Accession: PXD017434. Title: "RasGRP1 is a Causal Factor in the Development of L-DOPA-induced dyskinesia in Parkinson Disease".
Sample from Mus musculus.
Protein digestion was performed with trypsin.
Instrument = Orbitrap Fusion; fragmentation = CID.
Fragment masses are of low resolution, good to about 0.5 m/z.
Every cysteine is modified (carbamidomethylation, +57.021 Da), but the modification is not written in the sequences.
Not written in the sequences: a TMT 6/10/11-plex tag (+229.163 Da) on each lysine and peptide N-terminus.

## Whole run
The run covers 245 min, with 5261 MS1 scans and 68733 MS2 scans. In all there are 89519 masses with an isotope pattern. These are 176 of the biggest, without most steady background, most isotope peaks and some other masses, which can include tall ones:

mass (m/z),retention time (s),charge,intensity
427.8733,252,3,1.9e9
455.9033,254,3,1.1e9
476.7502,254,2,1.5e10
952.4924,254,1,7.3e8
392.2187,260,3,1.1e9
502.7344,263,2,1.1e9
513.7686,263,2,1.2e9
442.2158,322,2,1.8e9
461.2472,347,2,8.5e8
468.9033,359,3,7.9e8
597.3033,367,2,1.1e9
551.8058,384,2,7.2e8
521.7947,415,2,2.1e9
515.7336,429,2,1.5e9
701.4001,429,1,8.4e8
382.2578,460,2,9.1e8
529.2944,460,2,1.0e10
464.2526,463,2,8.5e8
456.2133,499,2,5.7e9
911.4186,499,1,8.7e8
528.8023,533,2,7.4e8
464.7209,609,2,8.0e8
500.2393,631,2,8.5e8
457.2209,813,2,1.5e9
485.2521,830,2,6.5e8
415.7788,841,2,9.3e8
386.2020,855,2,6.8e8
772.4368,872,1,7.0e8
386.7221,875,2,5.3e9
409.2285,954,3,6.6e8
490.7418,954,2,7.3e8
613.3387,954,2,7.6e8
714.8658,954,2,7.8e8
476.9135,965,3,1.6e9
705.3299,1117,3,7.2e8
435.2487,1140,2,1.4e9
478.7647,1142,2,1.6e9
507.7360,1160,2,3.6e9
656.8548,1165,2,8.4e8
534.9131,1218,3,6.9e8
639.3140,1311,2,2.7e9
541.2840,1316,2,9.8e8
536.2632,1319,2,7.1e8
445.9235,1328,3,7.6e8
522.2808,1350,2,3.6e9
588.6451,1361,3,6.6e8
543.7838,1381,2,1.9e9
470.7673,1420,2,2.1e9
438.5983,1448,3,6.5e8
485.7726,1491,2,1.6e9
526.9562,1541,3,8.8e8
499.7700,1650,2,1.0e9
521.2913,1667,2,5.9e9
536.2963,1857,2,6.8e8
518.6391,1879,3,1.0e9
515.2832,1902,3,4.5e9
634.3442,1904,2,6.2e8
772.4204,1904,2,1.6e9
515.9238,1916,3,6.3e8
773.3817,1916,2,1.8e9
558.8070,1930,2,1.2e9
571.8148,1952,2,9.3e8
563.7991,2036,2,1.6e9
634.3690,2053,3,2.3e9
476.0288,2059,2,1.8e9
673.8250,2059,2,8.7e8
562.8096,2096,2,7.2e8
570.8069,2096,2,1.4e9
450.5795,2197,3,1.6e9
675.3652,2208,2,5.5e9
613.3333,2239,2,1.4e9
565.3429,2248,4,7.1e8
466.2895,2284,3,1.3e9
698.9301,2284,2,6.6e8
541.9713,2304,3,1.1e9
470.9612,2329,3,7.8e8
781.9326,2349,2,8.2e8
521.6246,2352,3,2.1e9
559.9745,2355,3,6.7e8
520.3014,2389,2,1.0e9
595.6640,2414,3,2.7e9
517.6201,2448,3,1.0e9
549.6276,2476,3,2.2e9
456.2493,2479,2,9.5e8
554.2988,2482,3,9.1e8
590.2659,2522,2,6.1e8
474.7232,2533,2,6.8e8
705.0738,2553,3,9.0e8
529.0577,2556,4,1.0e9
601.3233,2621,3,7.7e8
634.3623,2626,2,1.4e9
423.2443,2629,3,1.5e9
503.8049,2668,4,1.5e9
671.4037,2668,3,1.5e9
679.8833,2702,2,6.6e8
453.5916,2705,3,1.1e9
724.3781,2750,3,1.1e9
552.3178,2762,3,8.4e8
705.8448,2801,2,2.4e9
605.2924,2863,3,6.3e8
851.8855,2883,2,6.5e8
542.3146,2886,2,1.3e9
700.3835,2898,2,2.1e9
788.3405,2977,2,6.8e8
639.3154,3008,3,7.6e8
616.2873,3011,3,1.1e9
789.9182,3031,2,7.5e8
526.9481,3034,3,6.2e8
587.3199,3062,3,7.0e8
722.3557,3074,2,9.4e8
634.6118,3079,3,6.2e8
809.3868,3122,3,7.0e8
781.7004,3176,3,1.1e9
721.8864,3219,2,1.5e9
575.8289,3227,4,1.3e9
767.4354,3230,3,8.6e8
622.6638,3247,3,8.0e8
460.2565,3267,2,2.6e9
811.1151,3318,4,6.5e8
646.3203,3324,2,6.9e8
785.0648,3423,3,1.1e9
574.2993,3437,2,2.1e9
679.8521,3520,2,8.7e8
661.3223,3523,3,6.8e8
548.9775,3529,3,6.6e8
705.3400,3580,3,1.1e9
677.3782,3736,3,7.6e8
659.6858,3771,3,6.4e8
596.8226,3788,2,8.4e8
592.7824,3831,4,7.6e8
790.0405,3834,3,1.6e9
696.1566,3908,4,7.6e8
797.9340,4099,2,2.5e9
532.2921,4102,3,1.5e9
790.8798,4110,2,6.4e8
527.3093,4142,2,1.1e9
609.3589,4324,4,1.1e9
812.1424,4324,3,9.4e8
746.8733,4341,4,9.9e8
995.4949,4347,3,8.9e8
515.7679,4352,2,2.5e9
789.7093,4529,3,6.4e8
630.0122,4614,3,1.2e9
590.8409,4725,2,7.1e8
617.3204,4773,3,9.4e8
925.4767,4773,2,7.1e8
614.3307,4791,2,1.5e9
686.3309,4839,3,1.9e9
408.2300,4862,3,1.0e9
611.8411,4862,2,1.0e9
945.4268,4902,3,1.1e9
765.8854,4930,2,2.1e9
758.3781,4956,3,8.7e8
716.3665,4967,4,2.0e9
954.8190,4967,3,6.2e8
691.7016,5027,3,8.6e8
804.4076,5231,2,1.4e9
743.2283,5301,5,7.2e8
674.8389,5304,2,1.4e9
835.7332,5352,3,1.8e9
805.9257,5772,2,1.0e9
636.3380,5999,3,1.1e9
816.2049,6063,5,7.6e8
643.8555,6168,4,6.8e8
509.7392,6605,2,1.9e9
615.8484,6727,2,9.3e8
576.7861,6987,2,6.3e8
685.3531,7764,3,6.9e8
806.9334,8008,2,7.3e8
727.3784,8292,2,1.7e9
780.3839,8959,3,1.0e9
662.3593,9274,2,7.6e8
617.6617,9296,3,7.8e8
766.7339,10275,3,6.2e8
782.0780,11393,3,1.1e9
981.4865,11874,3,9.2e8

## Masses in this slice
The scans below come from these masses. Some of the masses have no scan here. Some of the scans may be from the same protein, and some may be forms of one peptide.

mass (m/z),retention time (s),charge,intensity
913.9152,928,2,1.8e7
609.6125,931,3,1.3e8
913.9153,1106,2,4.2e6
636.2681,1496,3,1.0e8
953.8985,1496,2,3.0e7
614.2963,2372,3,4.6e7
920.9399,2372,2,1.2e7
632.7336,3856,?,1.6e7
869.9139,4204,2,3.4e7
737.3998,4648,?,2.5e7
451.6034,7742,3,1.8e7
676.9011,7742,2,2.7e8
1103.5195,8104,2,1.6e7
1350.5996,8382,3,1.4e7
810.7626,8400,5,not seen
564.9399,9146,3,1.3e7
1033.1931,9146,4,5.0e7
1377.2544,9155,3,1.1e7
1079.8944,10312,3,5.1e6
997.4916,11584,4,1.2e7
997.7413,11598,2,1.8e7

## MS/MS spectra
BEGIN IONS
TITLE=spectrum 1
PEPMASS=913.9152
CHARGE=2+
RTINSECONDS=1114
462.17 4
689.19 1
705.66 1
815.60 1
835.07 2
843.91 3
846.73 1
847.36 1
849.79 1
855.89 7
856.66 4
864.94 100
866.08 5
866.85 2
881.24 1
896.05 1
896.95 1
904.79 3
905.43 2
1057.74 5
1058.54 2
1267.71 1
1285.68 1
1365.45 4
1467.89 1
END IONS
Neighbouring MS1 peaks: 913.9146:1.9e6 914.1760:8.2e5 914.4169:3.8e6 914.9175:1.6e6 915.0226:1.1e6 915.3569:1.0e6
Fragment annotation: 462.17: y4, 864.94: precursor-H3PO4²⁺, 904.79: precursor-H2O²⁺, 1267.71: b11-H3PO4, 1365.45: b11
Top hit: SGS[Phospho]RPQSPSGDAESR (25%) or S[Phospho]GSRPQSPSGDAESR (15%) or SGSRPQS[Phospho]PSGDAESR (10%) or SGSRPQSPS[Phospho]GDAESR (10%) or other (40%)
The fragments leave the site open.
From: Kelch repeat and BTB domain-containing protein 11 (Kbtbd11, Q8BNW9), if the peptide is right

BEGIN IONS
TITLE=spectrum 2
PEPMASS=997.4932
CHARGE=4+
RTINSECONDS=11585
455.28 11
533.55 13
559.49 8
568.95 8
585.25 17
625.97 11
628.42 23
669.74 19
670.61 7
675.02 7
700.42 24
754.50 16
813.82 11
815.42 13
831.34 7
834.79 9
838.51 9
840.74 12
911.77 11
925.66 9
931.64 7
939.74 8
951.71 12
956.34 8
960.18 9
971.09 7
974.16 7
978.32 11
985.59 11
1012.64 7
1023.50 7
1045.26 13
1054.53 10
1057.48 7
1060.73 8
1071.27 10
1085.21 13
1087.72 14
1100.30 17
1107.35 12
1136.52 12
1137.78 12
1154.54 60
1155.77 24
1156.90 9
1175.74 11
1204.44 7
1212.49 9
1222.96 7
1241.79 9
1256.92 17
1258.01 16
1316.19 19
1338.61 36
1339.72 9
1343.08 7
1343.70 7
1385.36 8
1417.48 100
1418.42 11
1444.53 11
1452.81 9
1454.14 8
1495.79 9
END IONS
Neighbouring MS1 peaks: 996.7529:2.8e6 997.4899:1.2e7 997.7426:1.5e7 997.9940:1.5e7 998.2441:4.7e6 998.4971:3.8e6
Fragment annotation: 585.25: y5, 628.42: b4, 675.02: b12²⁺, 700.42: y6, 838.51: b6, 1057.48: y9, 1136.52: b10-H2O or b21-H2O²⁺, 1154.54: b10, 1212.49: y22²⁺, 1241.79: y11, 1316.19: b25-H2O²⁺, 1338.61: y12, 1339.72: y12 isotope, 1417.48: y27²⁺, 1452.81: y28²⁺
Top hit: AEPTPLASSAPPAGSLYSS[Phospho]PVNSSAPLAEDIDPELAR (45%) or AEPTPLASSAPPAGSLYSSPVNS[Phospho]SAPLAEDIDPELAR (15%) or AEPTPLASSAPPAGSLYS[Phospho]SPVNSSAPLAEDIDPELAR (10%) or AEPTPLASSAPPAGSLYSSPVNSS[Phospho]APLAEDIDPELAR (10%) or other (20%)
The fragments leave the site open.
From: Hepatocyte growth factor-regulated tyrosine kinase substrate (Hgs, Q99LI8), if the peptide is right

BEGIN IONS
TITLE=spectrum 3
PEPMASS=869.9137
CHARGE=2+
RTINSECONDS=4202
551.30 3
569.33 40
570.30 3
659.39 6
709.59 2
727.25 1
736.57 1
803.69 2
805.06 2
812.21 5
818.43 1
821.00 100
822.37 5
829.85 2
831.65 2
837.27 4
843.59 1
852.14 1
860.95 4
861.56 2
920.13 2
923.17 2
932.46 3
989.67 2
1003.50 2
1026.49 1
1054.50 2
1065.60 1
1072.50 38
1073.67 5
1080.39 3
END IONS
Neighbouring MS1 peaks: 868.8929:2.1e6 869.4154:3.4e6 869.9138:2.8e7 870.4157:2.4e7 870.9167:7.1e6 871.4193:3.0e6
Fragment annotation: 551.30: y5-H2O, 569.33: y5, 570.30: y5 isotope, 659.39: b5, 821.00: precursor-H3PO4²⁺, 860.95: precursor-H2O²⁺, 932.46: b8, 1003.50: b9, 1072.50: b10-H3PO4, 1073.67: b10-H3PO4 isotope, 1080.39: y10
Top hit: ASAAEGSEAS[Phospho]PPSLR (85%) or other (15%)
From: Kelch repeat and BTB domain-containing protein 11 (Kbtbd11, Q8BNW9)

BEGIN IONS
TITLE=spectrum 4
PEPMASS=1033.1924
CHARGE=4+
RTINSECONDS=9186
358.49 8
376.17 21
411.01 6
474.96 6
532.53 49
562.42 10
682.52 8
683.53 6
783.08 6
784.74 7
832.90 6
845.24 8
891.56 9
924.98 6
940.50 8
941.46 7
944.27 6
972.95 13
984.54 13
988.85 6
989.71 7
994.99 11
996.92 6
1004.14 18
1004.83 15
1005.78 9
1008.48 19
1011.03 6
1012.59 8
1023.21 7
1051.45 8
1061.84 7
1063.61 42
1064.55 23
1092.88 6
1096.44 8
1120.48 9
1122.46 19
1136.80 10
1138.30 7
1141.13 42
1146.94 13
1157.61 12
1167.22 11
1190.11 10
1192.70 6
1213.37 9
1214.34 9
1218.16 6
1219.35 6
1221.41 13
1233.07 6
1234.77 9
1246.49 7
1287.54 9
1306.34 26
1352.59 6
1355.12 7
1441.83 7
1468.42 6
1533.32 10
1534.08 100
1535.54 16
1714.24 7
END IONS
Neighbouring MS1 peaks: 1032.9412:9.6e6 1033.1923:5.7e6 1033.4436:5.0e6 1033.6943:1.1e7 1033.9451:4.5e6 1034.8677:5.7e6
Fragment annotation: 376.17: y1, 532.53: y7²⁺, 562.42: y3, 845.24: y12²⁺, 924.98: y13²⁺, 1008.48: precursor-H3PO4⁴⁺, 1063.61: y7, 1064.55: y7 isotope, 1096.44: b19-H2O²⁺, 1141.13: b20²⁺, 1221.41: b21²⁺, 1306.34: b23-H3PO4²⁺, 1468.42: b25²⁺, 1533.32: b27-H3PO4²⁺, 1534.08: b26²⁺, 1535.54: y25²⁺
Top hit: GPSSQEDESGGLEDS[Phospho]PDRGACST[Phospho]PEMPQFESVK via the M+1 peak (25%) or GPSSQEDESGGLEDS[Phospho]PDRGACS[Phospho]TPEMPQFESVK via the M+1 peak (10%) or GPS[Phospho]SQEDESGGLEDSPDRGACST[Phospho]PEMPQFESVK via the M+1 peak (10%) or GPSS[Phospho]QEDESGGLEDSPDRGACST[Phospho]PEMPQFESVK via the M+1 peak (10%) or other (45%)
The fragments leave the site open.
From: Erythrocyte membrane protein band 4.1 like 1 (Epb41l1, E9PV14), if the peptide is right

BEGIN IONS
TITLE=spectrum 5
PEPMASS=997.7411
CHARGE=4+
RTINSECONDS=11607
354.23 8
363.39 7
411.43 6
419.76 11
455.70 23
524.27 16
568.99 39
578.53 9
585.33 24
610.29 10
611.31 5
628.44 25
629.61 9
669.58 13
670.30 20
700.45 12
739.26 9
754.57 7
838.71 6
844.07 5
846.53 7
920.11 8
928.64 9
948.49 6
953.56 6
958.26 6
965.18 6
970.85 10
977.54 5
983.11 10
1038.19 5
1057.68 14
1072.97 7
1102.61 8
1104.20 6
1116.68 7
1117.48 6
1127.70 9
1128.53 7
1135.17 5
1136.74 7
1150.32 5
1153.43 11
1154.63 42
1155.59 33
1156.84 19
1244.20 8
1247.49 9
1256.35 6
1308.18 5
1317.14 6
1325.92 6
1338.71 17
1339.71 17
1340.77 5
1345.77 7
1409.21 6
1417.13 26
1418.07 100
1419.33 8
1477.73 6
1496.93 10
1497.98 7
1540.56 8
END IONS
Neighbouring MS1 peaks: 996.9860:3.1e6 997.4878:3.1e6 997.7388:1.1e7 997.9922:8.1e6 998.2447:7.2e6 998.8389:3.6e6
Fragment annotation: 585.33: y5, 610.29: b4-H2O, 611.31: b4-H2O isotope, 628.44: b4, 629.61: b4 isotope, 670.30: y12²⁺, 700.45: y6, 739.26: b14²⁺, 838.71: b6, 928.64: y8, 1057.68: y9, 1154.63: b10, 1155.59: b10 isotope, 1256.35: y23²⁺, 1338.71: y12, 1339.71: y12 isotope, 1417.13: b28-H3PO4²⁺ or y27²⁺, 1496.93: y14, 1497.98: y14 isotope
Top hit: AEPTPLASSAPPAGSLYSS[Phospho]PVNSSAPLAEDIDPELAR via the M+1 peak (50%) or AEPTPLASSAPPAGSLYS[Phospho]SPVNSSAPLAEDIDPELAR via the M+1 peak (10%) or AEPTPLASSAPPAGSLYSSPVNS[Phospho]SAPLAEDIDPELAR via the M+1 peak (10%) or AEPTPLASSAPPAGS[Phospho]LYSSPVNSSAPLAEDIDPELAR via the M+1 peak (5%) or other (25%)
The fragments leave the site open.
From: Hepatocyte growth factor-regulated tyrosine kinase substrate (Hgs, Q99LI8), if the peptide is right

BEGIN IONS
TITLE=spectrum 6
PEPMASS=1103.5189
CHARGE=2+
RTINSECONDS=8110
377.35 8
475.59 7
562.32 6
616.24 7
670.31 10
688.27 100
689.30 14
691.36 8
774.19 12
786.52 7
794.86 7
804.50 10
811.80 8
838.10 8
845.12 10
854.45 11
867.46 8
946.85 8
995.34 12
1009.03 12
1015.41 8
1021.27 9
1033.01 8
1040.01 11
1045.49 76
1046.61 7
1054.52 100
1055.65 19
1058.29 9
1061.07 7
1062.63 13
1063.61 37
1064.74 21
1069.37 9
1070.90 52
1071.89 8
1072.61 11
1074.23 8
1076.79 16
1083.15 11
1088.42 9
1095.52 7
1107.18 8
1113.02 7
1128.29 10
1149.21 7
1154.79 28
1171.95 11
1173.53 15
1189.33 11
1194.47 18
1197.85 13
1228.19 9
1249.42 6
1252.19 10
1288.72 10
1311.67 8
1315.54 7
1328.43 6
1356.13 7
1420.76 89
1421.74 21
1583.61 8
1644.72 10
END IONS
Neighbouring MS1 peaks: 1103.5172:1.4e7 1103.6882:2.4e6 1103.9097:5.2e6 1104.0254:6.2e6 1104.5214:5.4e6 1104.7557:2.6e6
Fragment annotation: 475.59: y2, 562.32: y3, 688.27: b5-H3PO4, 689.30: b5-H3PO4 isotope, 691.36: y4, 786.52: b5, 845.12: y12²⁺, 1045.49: b8-H3PO4, 1054.52: precursor-H3PO4²⁺, 1063.61: y7, 1064.74: y7 isotope, 1194.47: y8, 1420.76: y10, 1421.74: y10 isotope, 1583.61: y11-H2O, 1644.72: b12
Top hit: GACST[Phospho]PEMPQFESVK (55%) or GACS[Phospho]TPEMPQFESVK (45%)
The fragments leave the site open.
From: Erythrocyte membrane protein band 4.1 like 1 (Epb41l1, E9PV14)

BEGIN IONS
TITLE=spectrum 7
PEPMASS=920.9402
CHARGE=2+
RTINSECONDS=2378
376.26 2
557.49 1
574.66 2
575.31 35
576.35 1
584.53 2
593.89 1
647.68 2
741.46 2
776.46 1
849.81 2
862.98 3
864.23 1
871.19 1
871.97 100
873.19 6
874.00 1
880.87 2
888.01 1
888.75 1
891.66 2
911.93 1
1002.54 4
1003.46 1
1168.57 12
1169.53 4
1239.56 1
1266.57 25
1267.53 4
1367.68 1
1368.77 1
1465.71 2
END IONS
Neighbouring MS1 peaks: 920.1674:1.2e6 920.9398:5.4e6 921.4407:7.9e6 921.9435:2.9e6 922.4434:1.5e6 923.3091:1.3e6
Fragment annotation: 376.26: y1, 575.31: b3, 576.35: b3 isotope, 741.46: b5-H3PO4, 776.46: y4, 871.97: precursor-H3PO4²⁺, 1002.54: y6, 1003.46: y6 isotope, 1168.57: y8-H3PO4, 1266.57: y8, 1267.53: y8 isotope, 1367.68: b10-H3PO4, 1368.77: b10-H3PO4 isotope
Top hit: ETDPS[Phospho]PEERDK (99%)
From: Erythrocyte membrane protein band 4.1 like 1 (Epb41l1, E9PV14)

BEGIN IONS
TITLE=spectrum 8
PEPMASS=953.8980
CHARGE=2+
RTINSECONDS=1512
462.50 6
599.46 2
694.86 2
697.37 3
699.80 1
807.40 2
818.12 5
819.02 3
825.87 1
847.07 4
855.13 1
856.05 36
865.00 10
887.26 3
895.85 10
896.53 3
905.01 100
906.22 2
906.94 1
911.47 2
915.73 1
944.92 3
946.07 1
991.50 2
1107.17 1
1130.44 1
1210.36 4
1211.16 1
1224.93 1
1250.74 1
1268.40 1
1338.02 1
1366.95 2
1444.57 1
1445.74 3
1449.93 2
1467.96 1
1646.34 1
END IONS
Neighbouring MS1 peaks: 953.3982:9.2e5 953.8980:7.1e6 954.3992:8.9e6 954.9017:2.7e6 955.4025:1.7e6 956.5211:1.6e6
Fragment annotation: 462.50: y4, 599.46: b4-H3PO4, 697.37: b4, 818.12: b14-H3PO4²⁺, 887.26: y9-H3PO4, 905.01: precursor-H3PO4²⁺, 944.92: precursor-H2O²⁺, 991.50: b7-H3PO4, 1210.36: y11, 1211.16: y11 isotope, 1445.74: b11
Top hit: SGS[Phospho]RPQS[Phospho]PSGDAESR (30%) or S[Phospho]GSRPQS[Phospho]PSGDAESR (25%) or SGS[Phospho]RPQSPS[Phospho]GDAESR (15%) or S[Phospho]GSRPQSPS[Phospho]GDAESR (10%) or other (20%)
The fragments leave the site open.
From: Kelch repeat and BTB domain-containing protein 11 (Kbtbd11, Q8BNW9), if the peptide is right

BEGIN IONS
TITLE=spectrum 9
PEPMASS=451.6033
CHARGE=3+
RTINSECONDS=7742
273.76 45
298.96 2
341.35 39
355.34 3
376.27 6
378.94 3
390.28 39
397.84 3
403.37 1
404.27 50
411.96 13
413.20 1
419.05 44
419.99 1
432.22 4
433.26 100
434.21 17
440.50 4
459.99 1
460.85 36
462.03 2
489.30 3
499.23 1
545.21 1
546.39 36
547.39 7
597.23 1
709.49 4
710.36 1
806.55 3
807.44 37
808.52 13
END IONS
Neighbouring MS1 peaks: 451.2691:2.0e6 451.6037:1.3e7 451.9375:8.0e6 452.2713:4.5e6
Fragment annotation: 273.76: y3²⁺, 355.34: b5-H3PO4²⁺, 376.27: y1, 378.94: y5²⁺, 404.27: b5²⁺, 411.96: b6-H3PO4²⁺, 419.05: precursor-H3PO4³⁺, 433.26: y2, 434.21: y2 isotope, 440.50: b7-H3PO4²⁺, 460.85: b6²⁺, 489.30: b7²⁺, 546.39: y3, 547.39: y3 isotope, 709.49: b5-H3PO4, 710.36: b5-H3PO4 isotope, 807.44: b5, 808.52: b5 isotope
Top hit: SLS[Phospho]PIIGK (90%) or S[Phospho]LSPIIGK (10%)
The fragments leave the site open.
From: Erythrocyte membrane protein band 4.1 like 1 (Epb41l1, E9PV14)

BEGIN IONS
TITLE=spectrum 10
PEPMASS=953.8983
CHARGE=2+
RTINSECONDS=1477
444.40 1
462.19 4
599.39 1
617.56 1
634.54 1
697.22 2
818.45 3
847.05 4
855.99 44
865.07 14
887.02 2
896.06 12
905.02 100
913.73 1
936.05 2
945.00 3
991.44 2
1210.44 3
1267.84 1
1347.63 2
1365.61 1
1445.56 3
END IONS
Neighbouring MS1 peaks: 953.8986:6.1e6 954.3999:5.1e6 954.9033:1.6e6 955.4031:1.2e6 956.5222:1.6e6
Fragment annotation: 462.19: y4, 599.39: b4-H3PO4, 697.22: b4, 818.45: y8, 905.02: precursor-H3PO4²⁺, 945.00: precursor-H2O²⁺, 991.44: b7-H3PO4, 1210.44: y11, 1347.63: b11-H3PO4, 1445.56: b11
Top hit: SGS[Phospho]RPQS[Phospho]PSGDAESR (45%) or S[Phospho]GSRPQS[Phospho]PSGDAESR (40%)
The fragments leave the site open.
From: Kelch repeat and BTB domain-containing protein 11 (Kbtbd11, Q8BNW9)

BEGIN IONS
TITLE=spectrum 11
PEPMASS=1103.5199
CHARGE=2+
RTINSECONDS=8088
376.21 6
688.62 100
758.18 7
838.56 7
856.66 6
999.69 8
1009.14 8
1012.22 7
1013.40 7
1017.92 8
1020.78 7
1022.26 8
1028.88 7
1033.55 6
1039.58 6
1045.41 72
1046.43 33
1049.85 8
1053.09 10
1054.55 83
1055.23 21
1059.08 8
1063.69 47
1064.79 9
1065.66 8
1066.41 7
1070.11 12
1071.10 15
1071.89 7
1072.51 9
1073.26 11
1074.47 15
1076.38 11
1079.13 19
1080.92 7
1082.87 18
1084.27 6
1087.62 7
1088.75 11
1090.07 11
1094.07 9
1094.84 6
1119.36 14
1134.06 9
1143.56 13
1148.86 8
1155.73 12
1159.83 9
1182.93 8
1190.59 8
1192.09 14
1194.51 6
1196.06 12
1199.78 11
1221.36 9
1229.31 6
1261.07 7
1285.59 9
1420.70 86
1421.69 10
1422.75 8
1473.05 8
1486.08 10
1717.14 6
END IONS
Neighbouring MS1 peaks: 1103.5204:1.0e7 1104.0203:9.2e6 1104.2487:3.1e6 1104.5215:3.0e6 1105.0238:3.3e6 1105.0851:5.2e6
Fragment annotation: 376.21: y1, 688.62: b5-H3PO4, 758.18: a5, 838.56: y5, 1045.41: b8-H3PO4, 1046.43: b8-H3PO4 isotope, 1054.55: precursor-H3PO4²⁺, 1063.69: y7, 1064.79: y7 isotope, 1143.56: b8, 1194.51: y8, 1420.70: y10, 1421.69: y10 isotope
Top hit: GACST[Phospho]PEMPQFESVK (55%) or GACS[Phospho]TPEMPQFESVK (35%)
The fragments leave the site open.
From: Erythrocyte membrane protein band 4.1 like 1 (Epb41l1, E9PV14)

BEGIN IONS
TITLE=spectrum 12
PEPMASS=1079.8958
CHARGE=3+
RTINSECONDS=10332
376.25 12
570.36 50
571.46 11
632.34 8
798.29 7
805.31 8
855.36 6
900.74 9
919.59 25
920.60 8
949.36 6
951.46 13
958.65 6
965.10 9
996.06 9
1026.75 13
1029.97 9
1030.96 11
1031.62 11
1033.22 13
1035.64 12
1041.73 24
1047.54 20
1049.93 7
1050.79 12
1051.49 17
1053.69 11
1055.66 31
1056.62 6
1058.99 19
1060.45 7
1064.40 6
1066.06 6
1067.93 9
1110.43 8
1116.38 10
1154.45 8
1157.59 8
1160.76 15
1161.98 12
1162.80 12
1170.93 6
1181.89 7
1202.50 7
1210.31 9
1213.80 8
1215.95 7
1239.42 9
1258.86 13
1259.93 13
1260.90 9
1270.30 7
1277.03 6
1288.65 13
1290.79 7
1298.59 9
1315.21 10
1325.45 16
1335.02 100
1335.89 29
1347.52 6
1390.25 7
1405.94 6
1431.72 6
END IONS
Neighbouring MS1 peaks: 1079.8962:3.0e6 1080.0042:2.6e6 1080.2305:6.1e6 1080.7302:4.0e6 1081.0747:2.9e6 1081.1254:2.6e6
Fragment annotation: 376.25: y1, 570.36: y3, 571.46: y3 isotope, 919.59: b7, 920.60: b7 isotope, 1026.75: y7, 1047.54: precursor-H3PO4³⁺, 1170.93: b19²⁺, 1335.02: b22²⁺, 1405.94: b11, 1431.72: b24²⁺
Top hit: ASSTTELPPEYLTS[Phospho]PLSQQSQLPPK (55%) or ASSTTELPPEYLTSPLS[Phospho]QQSQLPPK (15%) or ASSTTELPPEYLT[Phospho]SPLSQQSQLPPK (5%) or other (25%)
The fragments leave the site open.
From: Hepatocyte growth factor-regulated tyrosine kinase substrate (Hgs, Q99LI8), if the peptide is right

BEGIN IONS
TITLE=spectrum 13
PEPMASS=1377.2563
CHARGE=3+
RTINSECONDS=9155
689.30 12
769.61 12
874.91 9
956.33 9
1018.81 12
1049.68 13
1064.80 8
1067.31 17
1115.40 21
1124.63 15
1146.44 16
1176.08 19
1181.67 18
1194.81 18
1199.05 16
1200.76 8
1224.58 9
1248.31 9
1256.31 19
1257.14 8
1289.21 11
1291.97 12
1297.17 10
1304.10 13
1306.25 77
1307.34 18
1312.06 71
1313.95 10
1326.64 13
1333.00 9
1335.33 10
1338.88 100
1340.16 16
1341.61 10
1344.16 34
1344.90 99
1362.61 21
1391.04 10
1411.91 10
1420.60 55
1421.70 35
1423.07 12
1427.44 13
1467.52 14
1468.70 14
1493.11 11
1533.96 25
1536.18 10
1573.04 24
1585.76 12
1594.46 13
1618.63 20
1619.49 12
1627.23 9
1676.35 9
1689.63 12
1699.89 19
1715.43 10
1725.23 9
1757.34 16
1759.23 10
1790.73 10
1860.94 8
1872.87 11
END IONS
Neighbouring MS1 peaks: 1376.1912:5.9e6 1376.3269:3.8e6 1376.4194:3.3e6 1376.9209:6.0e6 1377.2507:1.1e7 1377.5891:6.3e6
Fragment annotation: 1067.31: y16²⁺ or y26³⁺, 1124.63: y17²⁺, 1146.44: b9, 1194.81: y8, 1306.25: b23-H3PO4²⁺, 1313.95: y20²⁺, 1344.16: precursor-H3PO4³⁺, 1420.60: y10, 1421.70: y10 isotope, 1533.96: b26²⁺, 1573.04: b27-H2O²⁺
Top hit: GPSSQEDESGGLEDS[Phospho]PDRGACST[Phospho]PEMPQFESVK via the M+1 peak (35%) or GPSSQEDESGGLEDS[Phospho]PDRGACS[Phospho]TPEMPQFESVK via the M+1 peak (5%) or GPSSQEDESGGLEDSPDRGACS[Phospho]T[Phospho]PEMPQFESVK via the M+1 peak (5%) or other (55%)
The fragments leave the site open.
From: Erythrocyte membrane protein band 4.1 like 1 (Epb41l1, E9PV14), if the peptide is right

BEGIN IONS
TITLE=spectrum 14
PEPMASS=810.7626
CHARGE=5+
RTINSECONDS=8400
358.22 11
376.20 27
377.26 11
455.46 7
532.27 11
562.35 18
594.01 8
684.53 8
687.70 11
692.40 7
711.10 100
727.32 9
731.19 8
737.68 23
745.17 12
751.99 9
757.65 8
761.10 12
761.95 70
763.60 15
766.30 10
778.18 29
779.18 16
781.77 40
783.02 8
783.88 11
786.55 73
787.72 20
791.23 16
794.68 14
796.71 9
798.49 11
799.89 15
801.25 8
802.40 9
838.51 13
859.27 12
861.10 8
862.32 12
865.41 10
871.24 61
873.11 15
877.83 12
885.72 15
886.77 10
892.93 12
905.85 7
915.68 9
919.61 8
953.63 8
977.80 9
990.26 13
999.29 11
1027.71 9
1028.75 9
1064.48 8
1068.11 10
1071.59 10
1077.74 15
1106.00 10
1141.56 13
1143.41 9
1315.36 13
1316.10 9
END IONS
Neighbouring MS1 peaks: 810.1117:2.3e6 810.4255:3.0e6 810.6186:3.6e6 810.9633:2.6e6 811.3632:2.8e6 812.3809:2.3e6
Fragment annotation: 358.22: y1-H2O, 376.20: y1, 532.27: y7²⁺, 562.35: y3, 711.10: y10²⁺, 766.30: b5, 791.23: precursor-H3PO4⁵⁺, 838.51: y5, 1068.11: b18-H2O²⁺, 1315.36: b23²⁺
Top hit: GPS[Phospho]SQEDESGGLEDSPDRGACSTPEMPQFESVK via the M+1 peak (25%) or GPSS[Phospho]QEDESGGLEDSPDRGACSTPEMPQFESVK via the M+1 peak (20%) or GPSSQEDESGGLEDS[Phospho]PDRGACSTPEMPQFESVK via the M+1 peak (20%) or GPSSQEDES[Phospho]GGLEDSPDRGACSTPEMPQFESVK via the M+1 peak (10%) or other (25%)
The fragments leave the site open.
From: Erythrocyte membrane protein band 4.1 like 1 (Epb41l1, E9PV14), if the peptide is right

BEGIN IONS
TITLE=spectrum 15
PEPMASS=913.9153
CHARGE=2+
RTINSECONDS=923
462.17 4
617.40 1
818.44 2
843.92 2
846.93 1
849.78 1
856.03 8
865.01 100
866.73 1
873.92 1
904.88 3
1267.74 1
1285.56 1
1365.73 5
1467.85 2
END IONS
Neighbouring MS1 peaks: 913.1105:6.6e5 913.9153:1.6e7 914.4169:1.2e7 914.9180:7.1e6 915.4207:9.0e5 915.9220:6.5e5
Fragment annotation: 462.17: y4, 818.44: y8, 865.01: precursor-H3PO4²⁺, 904.88: precursor-H2O²⁺, 1267.74: b11-H3PO4, 1365.73: b11, 1467.85: b13-H3PO4
Top hit: SGSRPQS[Phospho]PSGDAESR (80%) or other (20%)
From: Kelch repeat and BTB domain-containing protein 11 (Kbtbd11, Q8BNW9), if the peptide is right

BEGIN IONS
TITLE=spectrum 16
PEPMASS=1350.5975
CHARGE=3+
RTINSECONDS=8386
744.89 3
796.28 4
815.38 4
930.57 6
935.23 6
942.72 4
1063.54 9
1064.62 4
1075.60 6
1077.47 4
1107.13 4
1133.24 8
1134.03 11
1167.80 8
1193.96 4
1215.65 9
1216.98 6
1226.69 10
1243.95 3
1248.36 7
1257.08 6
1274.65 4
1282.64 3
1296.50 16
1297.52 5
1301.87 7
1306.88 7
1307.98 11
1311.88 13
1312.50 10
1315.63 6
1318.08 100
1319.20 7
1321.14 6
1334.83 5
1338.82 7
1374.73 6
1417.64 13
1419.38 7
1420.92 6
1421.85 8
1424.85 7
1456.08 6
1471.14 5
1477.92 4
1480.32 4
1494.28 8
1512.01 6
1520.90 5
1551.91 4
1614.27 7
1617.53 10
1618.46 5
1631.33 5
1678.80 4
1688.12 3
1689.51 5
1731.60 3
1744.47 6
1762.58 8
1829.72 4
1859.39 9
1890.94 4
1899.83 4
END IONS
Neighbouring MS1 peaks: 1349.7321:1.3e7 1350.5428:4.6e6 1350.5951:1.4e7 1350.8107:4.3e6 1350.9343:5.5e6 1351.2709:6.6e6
Fragment annotation: 815.38: b6, 1063.54: y7, 1064.62: y7 isotope, 1133.24: y18²⁺, 1167.80: y19-H3PO4²⁺, 1215.65: b22-H3PO4²⁺, 1318.08: precursor-H3PO4³⁺, 1338.82: y21²⁺, 1374.73: y23-H3PO4²⁺, 1420.92: y10, 1617.53: b14 or y27²⁺, 1744.47: b30²⁺
Top hit: GPSSQEDESGGLEDS[Phospho]PDRGACSTPEMPQFESVK via the M+1 peak (50%) or GPSSQEDESGGLEDSPDRGACST[Phospho]PEMPQFESVK via the M+1 peak (10%) or GPSSQEDESGGLEDS[Phospho]PDRGACSTPEMPQ[Deamidated]FESVK (10%) or GPSSQEDESGGLEDSPDRGACS[Phospho]TPEMPQFESVK via the M+1 peak (10%) or other (20%)
From: Erythrocyte membrane protein band 4.1 like 1 (Epb41l1, E9PV14)

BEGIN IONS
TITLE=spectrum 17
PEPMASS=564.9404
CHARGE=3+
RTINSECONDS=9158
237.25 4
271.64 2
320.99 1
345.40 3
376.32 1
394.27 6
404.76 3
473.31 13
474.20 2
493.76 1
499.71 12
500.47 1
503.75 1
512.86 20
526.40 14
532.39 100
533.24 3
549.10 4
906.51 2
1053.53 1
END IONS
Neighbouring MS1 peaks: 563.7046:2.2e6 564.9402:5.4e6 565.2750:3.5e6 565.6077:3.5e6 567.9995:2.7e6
Fragment annotation: 237.25: b2²⁺, 473.31: b2, 474.20: b2 isotope, 532.39: precursor-H3PO4³⁺, 1053.53: y10
Top hit: ENS[Phospho]VAPFVLYSGT (20%) or ENSVAPFVLYS[Phospho]GT (10%) or other (70%)
The fragments leave the site open.
From: Kelch repeat and BTB domain-containing protein 11 (Kbtbd11, Q8BNW9), if the peptide is right

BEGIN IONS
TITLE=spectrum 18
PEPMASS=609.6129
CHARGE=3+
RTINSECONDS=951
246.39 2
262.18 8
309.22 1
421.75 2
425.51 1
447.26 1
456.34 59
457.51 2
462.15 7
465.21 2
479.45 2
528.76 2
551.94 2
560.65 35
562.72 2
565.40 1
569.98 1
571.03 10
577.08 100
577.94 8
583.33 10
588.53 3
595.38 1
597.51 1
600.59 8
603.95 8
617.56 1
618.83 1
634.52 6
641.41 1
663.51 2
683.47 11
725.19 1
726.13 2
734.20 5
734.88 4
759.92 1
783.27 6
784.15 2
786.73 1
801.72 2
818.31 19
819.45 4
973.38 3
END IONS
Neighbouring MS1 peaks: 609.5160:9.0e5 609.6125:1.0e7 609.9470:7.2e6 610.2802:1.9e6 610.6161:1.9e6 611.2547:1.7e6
Fragment annotation: 262.18: y2, 456.34: b7-H3PO4²⁺ or y12³⁺, 462.15: y4, 603.95: precursor-H2O³⁺, 683.47: b11²⁺, 734.20: b13-H3PO4²⁺, 783.27: b13²⁺, 818.31: y8, 819.45: y8 isotope
Top hit: SGSRPQS[Phospho]PSGDAESR (95%)
From: Kelch repeat and BTB domain-containing protein 11 (Kbtbd11, Q8BNW9)

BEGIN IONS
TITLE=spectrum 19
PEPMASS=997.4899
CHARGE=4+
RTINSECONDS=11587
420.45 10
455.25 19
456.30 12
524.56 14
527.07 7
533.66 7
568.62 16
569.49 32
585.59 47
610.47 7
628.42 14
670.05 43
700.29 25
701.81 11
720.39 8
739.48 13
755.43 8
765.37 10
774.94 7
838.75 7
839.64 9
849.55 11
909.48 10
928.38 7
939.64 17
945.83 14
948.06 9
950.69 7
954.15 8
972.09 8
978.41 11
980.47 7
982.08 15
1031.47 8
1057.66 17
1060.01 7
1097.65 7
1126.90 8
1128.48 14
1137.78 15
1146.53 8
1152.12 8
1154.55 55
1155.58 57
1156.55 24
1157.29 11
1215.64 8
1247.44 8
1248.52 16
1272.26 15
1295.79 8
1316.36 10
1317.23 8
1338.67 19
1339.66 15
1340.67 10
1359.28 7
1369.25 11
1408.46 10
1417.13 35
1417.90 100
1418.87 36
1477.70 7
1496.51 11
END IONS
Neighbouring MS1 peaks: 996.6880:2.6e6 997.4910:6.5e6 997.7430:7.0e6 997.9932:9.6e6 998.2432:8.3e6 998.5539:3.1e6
Fragment annotation: 527.07: b3, 585.59: y5, 610.47: b4-H2O, 628.42: b4, 670.05: y12²⁺, 700.29: y6, 849.55: y16²⁺, 909.48: b7, 928.38: y8, 978.41: b8-H2O, 982.08: y19-H3PO4²⁺, 1031.47: y19²⁺, 1057.66: y9, 1128.48: y10, 1154.55: b10, 1155.58: y21²⁺, 1316.36: b25-H2O²⁺, 1338.67: y12, 1339.66: y12 isotope, 1417.13: y27²⁺, 1496.51: y29²⁺ or y14
Top hit: AEPTPLASSAPPAGSLYSS[Phospho]PVNSSAPLAEDIDPELAR (60%) or AEPTPLASSAPPAGSLYSSPVNS[Phospho]SAPLAEDIDPELAR (10%) or AEPTPLASSAPPAGSLYS[Phospho]SPVNSSAPLAEDIDPELAR (5%) or AEPTPLASSAPPAGSLYSSPVNSS[Phospho]APLAEDIDPELAR (5%) or other (20%)
The fragments leave the site open.
From: Hepatocyte growth factor-regulated tyrosine kinase substrate (Hgs, Q99LI8)

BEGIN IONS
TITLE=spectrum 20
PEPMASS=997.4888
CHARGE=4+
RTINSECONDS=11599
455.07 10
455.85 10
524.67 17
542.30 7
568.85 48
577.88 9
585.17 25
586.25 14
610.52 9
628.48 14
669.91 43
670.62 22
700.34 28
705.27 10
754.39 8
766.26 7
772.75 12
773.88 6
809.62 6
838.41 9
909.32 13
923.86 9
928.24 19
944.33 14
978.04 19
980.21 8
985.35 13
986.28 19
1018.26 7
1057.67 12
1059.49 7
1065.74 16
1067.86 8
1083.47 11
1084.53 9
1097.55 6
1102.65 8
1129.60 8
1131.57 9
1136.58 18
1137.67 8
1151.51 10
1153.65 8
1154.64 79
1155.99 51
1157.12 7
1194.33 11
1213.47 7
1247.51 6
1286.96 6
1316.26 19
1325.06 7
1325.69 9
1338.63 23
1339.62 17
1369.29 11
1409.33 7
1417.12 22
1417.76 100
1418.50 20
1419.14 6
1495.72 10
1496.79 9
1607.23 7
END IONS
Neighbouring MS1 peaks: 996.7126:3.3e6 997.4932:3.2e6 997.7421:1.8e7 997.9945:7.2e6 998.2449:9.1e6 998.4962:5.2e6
Fragment annotation: 542.30: b9²⁺, 577.88: b10²⁺, 585.17: y5, 628.48: b4, 669.91: y12²⁺, 700.34: y6, 705.27: y13²⁺, 838.41: b6, 909.32: b7, 928.24: y8, 1057.67: y9, 1083.47: b9, 1084.53: b9 isotope, 1136.58: b10-H2O or b21-H2O²⁺, 1153.65: b22-H3PO4²⁺, 1154.64: b10, 1155.99: y21²⁺, 1316.26: b25-H2O²⁺, 1338.63: y12, 1339.62: y12 isotope, 1417.12: y27²⁺ or b28-H3PO4²⁺
Top hit: AEPTPLASSAPPAGSLYSS[Phospho]PVNSSAPLAEDIDPELAR (60%) or AEPTPLASSAPPAGSLYS[Phospho]SPVNSSAPLAEDIDPELAR (10%) or AEPTPLASSAPPAGS[Phospho]LYSSPVNSSAPLAEDIDPELAR (10%) or AEPTPLASSAPPAGSLYSSPVNS[Phospho]SAPLAEDIDPELAR (5%) or other (15%)
The fragments leave the site open.
From: Hepatocyte growth factor-regulated tyrosine kinase substrate (Hgs, Q99LI8)

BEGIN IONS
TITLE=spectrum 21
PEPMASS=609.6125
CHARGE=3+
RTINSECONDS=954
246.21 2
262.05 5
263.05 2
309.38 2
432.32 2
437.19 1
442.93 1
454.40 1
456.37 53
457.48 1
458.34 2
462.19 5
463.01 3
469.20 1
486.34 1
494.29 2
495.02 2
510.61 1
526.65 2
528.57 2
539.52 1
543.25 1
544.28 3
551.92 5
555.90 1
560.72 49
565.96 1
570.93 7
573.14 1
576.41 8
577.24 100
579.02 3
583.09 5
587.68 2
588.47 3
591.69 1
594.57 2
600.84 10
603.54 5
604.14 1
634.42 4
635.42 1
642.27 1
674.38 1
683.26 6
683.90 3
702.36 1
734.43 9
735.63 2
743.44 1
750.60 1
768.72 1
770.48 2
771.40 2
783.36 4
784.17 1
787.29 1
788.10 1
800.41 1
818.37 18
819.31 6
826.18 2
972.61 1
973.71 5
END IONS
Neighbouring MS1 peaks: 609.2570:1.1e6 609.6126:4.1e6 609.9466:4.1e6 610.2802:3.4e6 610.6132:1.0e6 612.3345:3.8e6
Same precursor as scan 18 and at about the same time. The peaks in common include that scan's b11²⁺, b13²⁺, y2, y4 and y8.
Fragment annotation: 262.05: y2, 309.38: b4²⁺, 456.37: b7-H3PO4²⁺ or y12³⁺, 462.19: y4, 683.26: b11²⁺, 734.43: b13-H3PO4²⁺, 783.36: b13²⁺, 818.37: y8, 819.31: y8 isotope
Top hit: SGSRPQS[Phospho]PSGDAESR (95%)
From: Kelch repeat and BTB domain-containing protein 11 (Kbtbd11, Q8BNW9)

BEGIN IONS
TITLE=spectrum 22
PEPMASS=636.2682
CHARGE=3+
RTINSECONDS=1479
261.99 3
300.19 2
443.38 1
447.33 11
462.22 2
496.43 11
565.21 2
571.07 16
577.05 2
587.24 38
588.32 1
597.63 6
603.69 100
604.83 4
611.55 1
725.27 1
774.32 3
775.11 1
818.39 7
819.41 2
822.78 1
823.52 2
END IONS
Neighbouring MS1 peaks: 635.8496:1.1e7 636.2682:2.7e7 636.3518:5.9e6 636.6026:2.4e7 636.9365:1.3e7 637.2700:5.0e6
Against scan 18, the neutral mass is about 79.97 Da heavier. Shared peaks include that scan's y2, y4 and y8. Moved by the same mass, divided by the ion's charge: that scan's b13²⁺ to 823.52.
Fragment annotation: 261.99: y2, 462.22: y4, 496.43: b7-H3PO4²⁺, 577.05: y5, 603.69: precursor-H3PO4³⁺, 774.32: b13-H3PO4²⁺, 818.39: y8, 819.41: y8 isotope, 823.52: b13²⁺
Top hit: SGS[Phospho]RPQS[Phospho]PSGDAESR (50%) or S[Phospho]GSRPQS[Phospho]PSGDAESR (45%)
The fragments leave the site open.
From: Kelch repeat and BTB domain-containing protein 11 (Kbtbd11, Q8BNW9)

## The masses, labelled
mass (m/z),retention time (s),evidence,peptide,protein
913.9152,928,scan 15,SGSRPQS[Phospho]PSGDAESR (uncertain),"Kbtbd11, if the peptide is right"
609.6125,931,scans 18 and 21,SGSRPQS[Phospho]PSGDAESR,Kbtbd11
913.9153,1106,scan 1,SGS[Phospho]RPQSPSGDAESR (only a guess),"Kbtbd11, if the peptide is right"
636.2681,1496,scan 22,SGS[Phospho]RPQS[Phospho]PSGDAESR (site uncertain),Kbtbd11
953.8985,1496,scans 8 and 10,SGS[Phospho]RPQS[Phospho]PSGDAESR (site uncertain),Kbtbd11
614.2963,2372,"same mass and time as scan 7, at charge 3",ETDPS[Phospho]PEERDK,Epb41l1
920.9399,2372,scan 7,ETDPS[Phospho]PEERDK,Epb41l1
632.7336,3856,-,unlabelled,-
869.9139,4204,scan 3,ASAAEGSEAS[Phospho]PPSLR,Kbtbd11
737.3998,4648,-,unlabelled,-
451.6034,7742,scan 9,SLS[Phospho]PIIGK (site uncertain),Epb41l1
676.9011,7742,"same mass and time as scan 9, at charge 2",SLS[Phospho]PIIGK (site uncertain),Epb41l1
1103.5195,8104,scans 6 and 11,GACST[Phospho]PEMPQFESVK (site uncertain),Epb41l1
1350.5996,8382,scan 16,GPSSQEDESGGLEDS[Phospho]PDRGACSTPEMPQFESVK via the M+1 peak (modification uncertain),Epb41l1
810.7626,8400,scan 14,GPS[Phospho]SQEDESGGLEDSPDRGACSTPEMPQFESVK via the M+1 peak (only a guess),"Epb41l1, if the peptide is right"
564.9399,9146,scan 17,ENS[Phospho]VAPFVLYSGT (only a guess),"Kbtbd11, if the peptide is right"
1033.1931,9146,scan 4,GPSSQEDESGGLEDS[Phospho]PDRGACST[Phospho]PEMPQFESVK via the M+1 peak (only a guess),"Epb41l1, if the peptide is right"
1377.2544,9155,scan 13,GPSSQEDESGGLEDS[Phospho]PDRGACST[Phospho]PEMPQFESVK via the M+1 peak (only a guess),"Epb41l1, if the peptide is right"
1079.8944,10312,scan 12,ASSTTELPPEYLTS[Phospho]PLSQQSQLPPK (uncertain),"Hgs, if the peptide is right"
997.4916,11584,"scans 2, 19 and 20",AEPTPLASSAPPAGSLYSS[Phospho]PVNSSAPLAEDIDPELAR (site uncertain),Hgs
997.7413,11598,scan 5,AEPTPLASSAPPAGSLYSS[Phospho]PVNSSAPLAEDIDPELAR via the M+1 peak (uncertain),"Hgs, if the peptide is right"

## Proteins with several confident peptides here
- Scans 3, 10, 18, 21 and 22: 2 peptides of Kelch repeat and BTB domain-containing protein 11 (Kbtbd11, Q8BNW9). These scans cover residues 61-75 and 314-328 of its 633 residues. Scans 1, 8, 15 and 17 may belong here too.
- Scans 6, 7, 9, 11 and 16: 4 peptides of Erythrocyte membrane protein band 4.1 like 1 (Epb41l1, E9PV14). These scans cover residues 1340-1372, 1457-1464 and 1541-1551 of its 1556 residues. Scans 4, 13 and 14 may belong here too.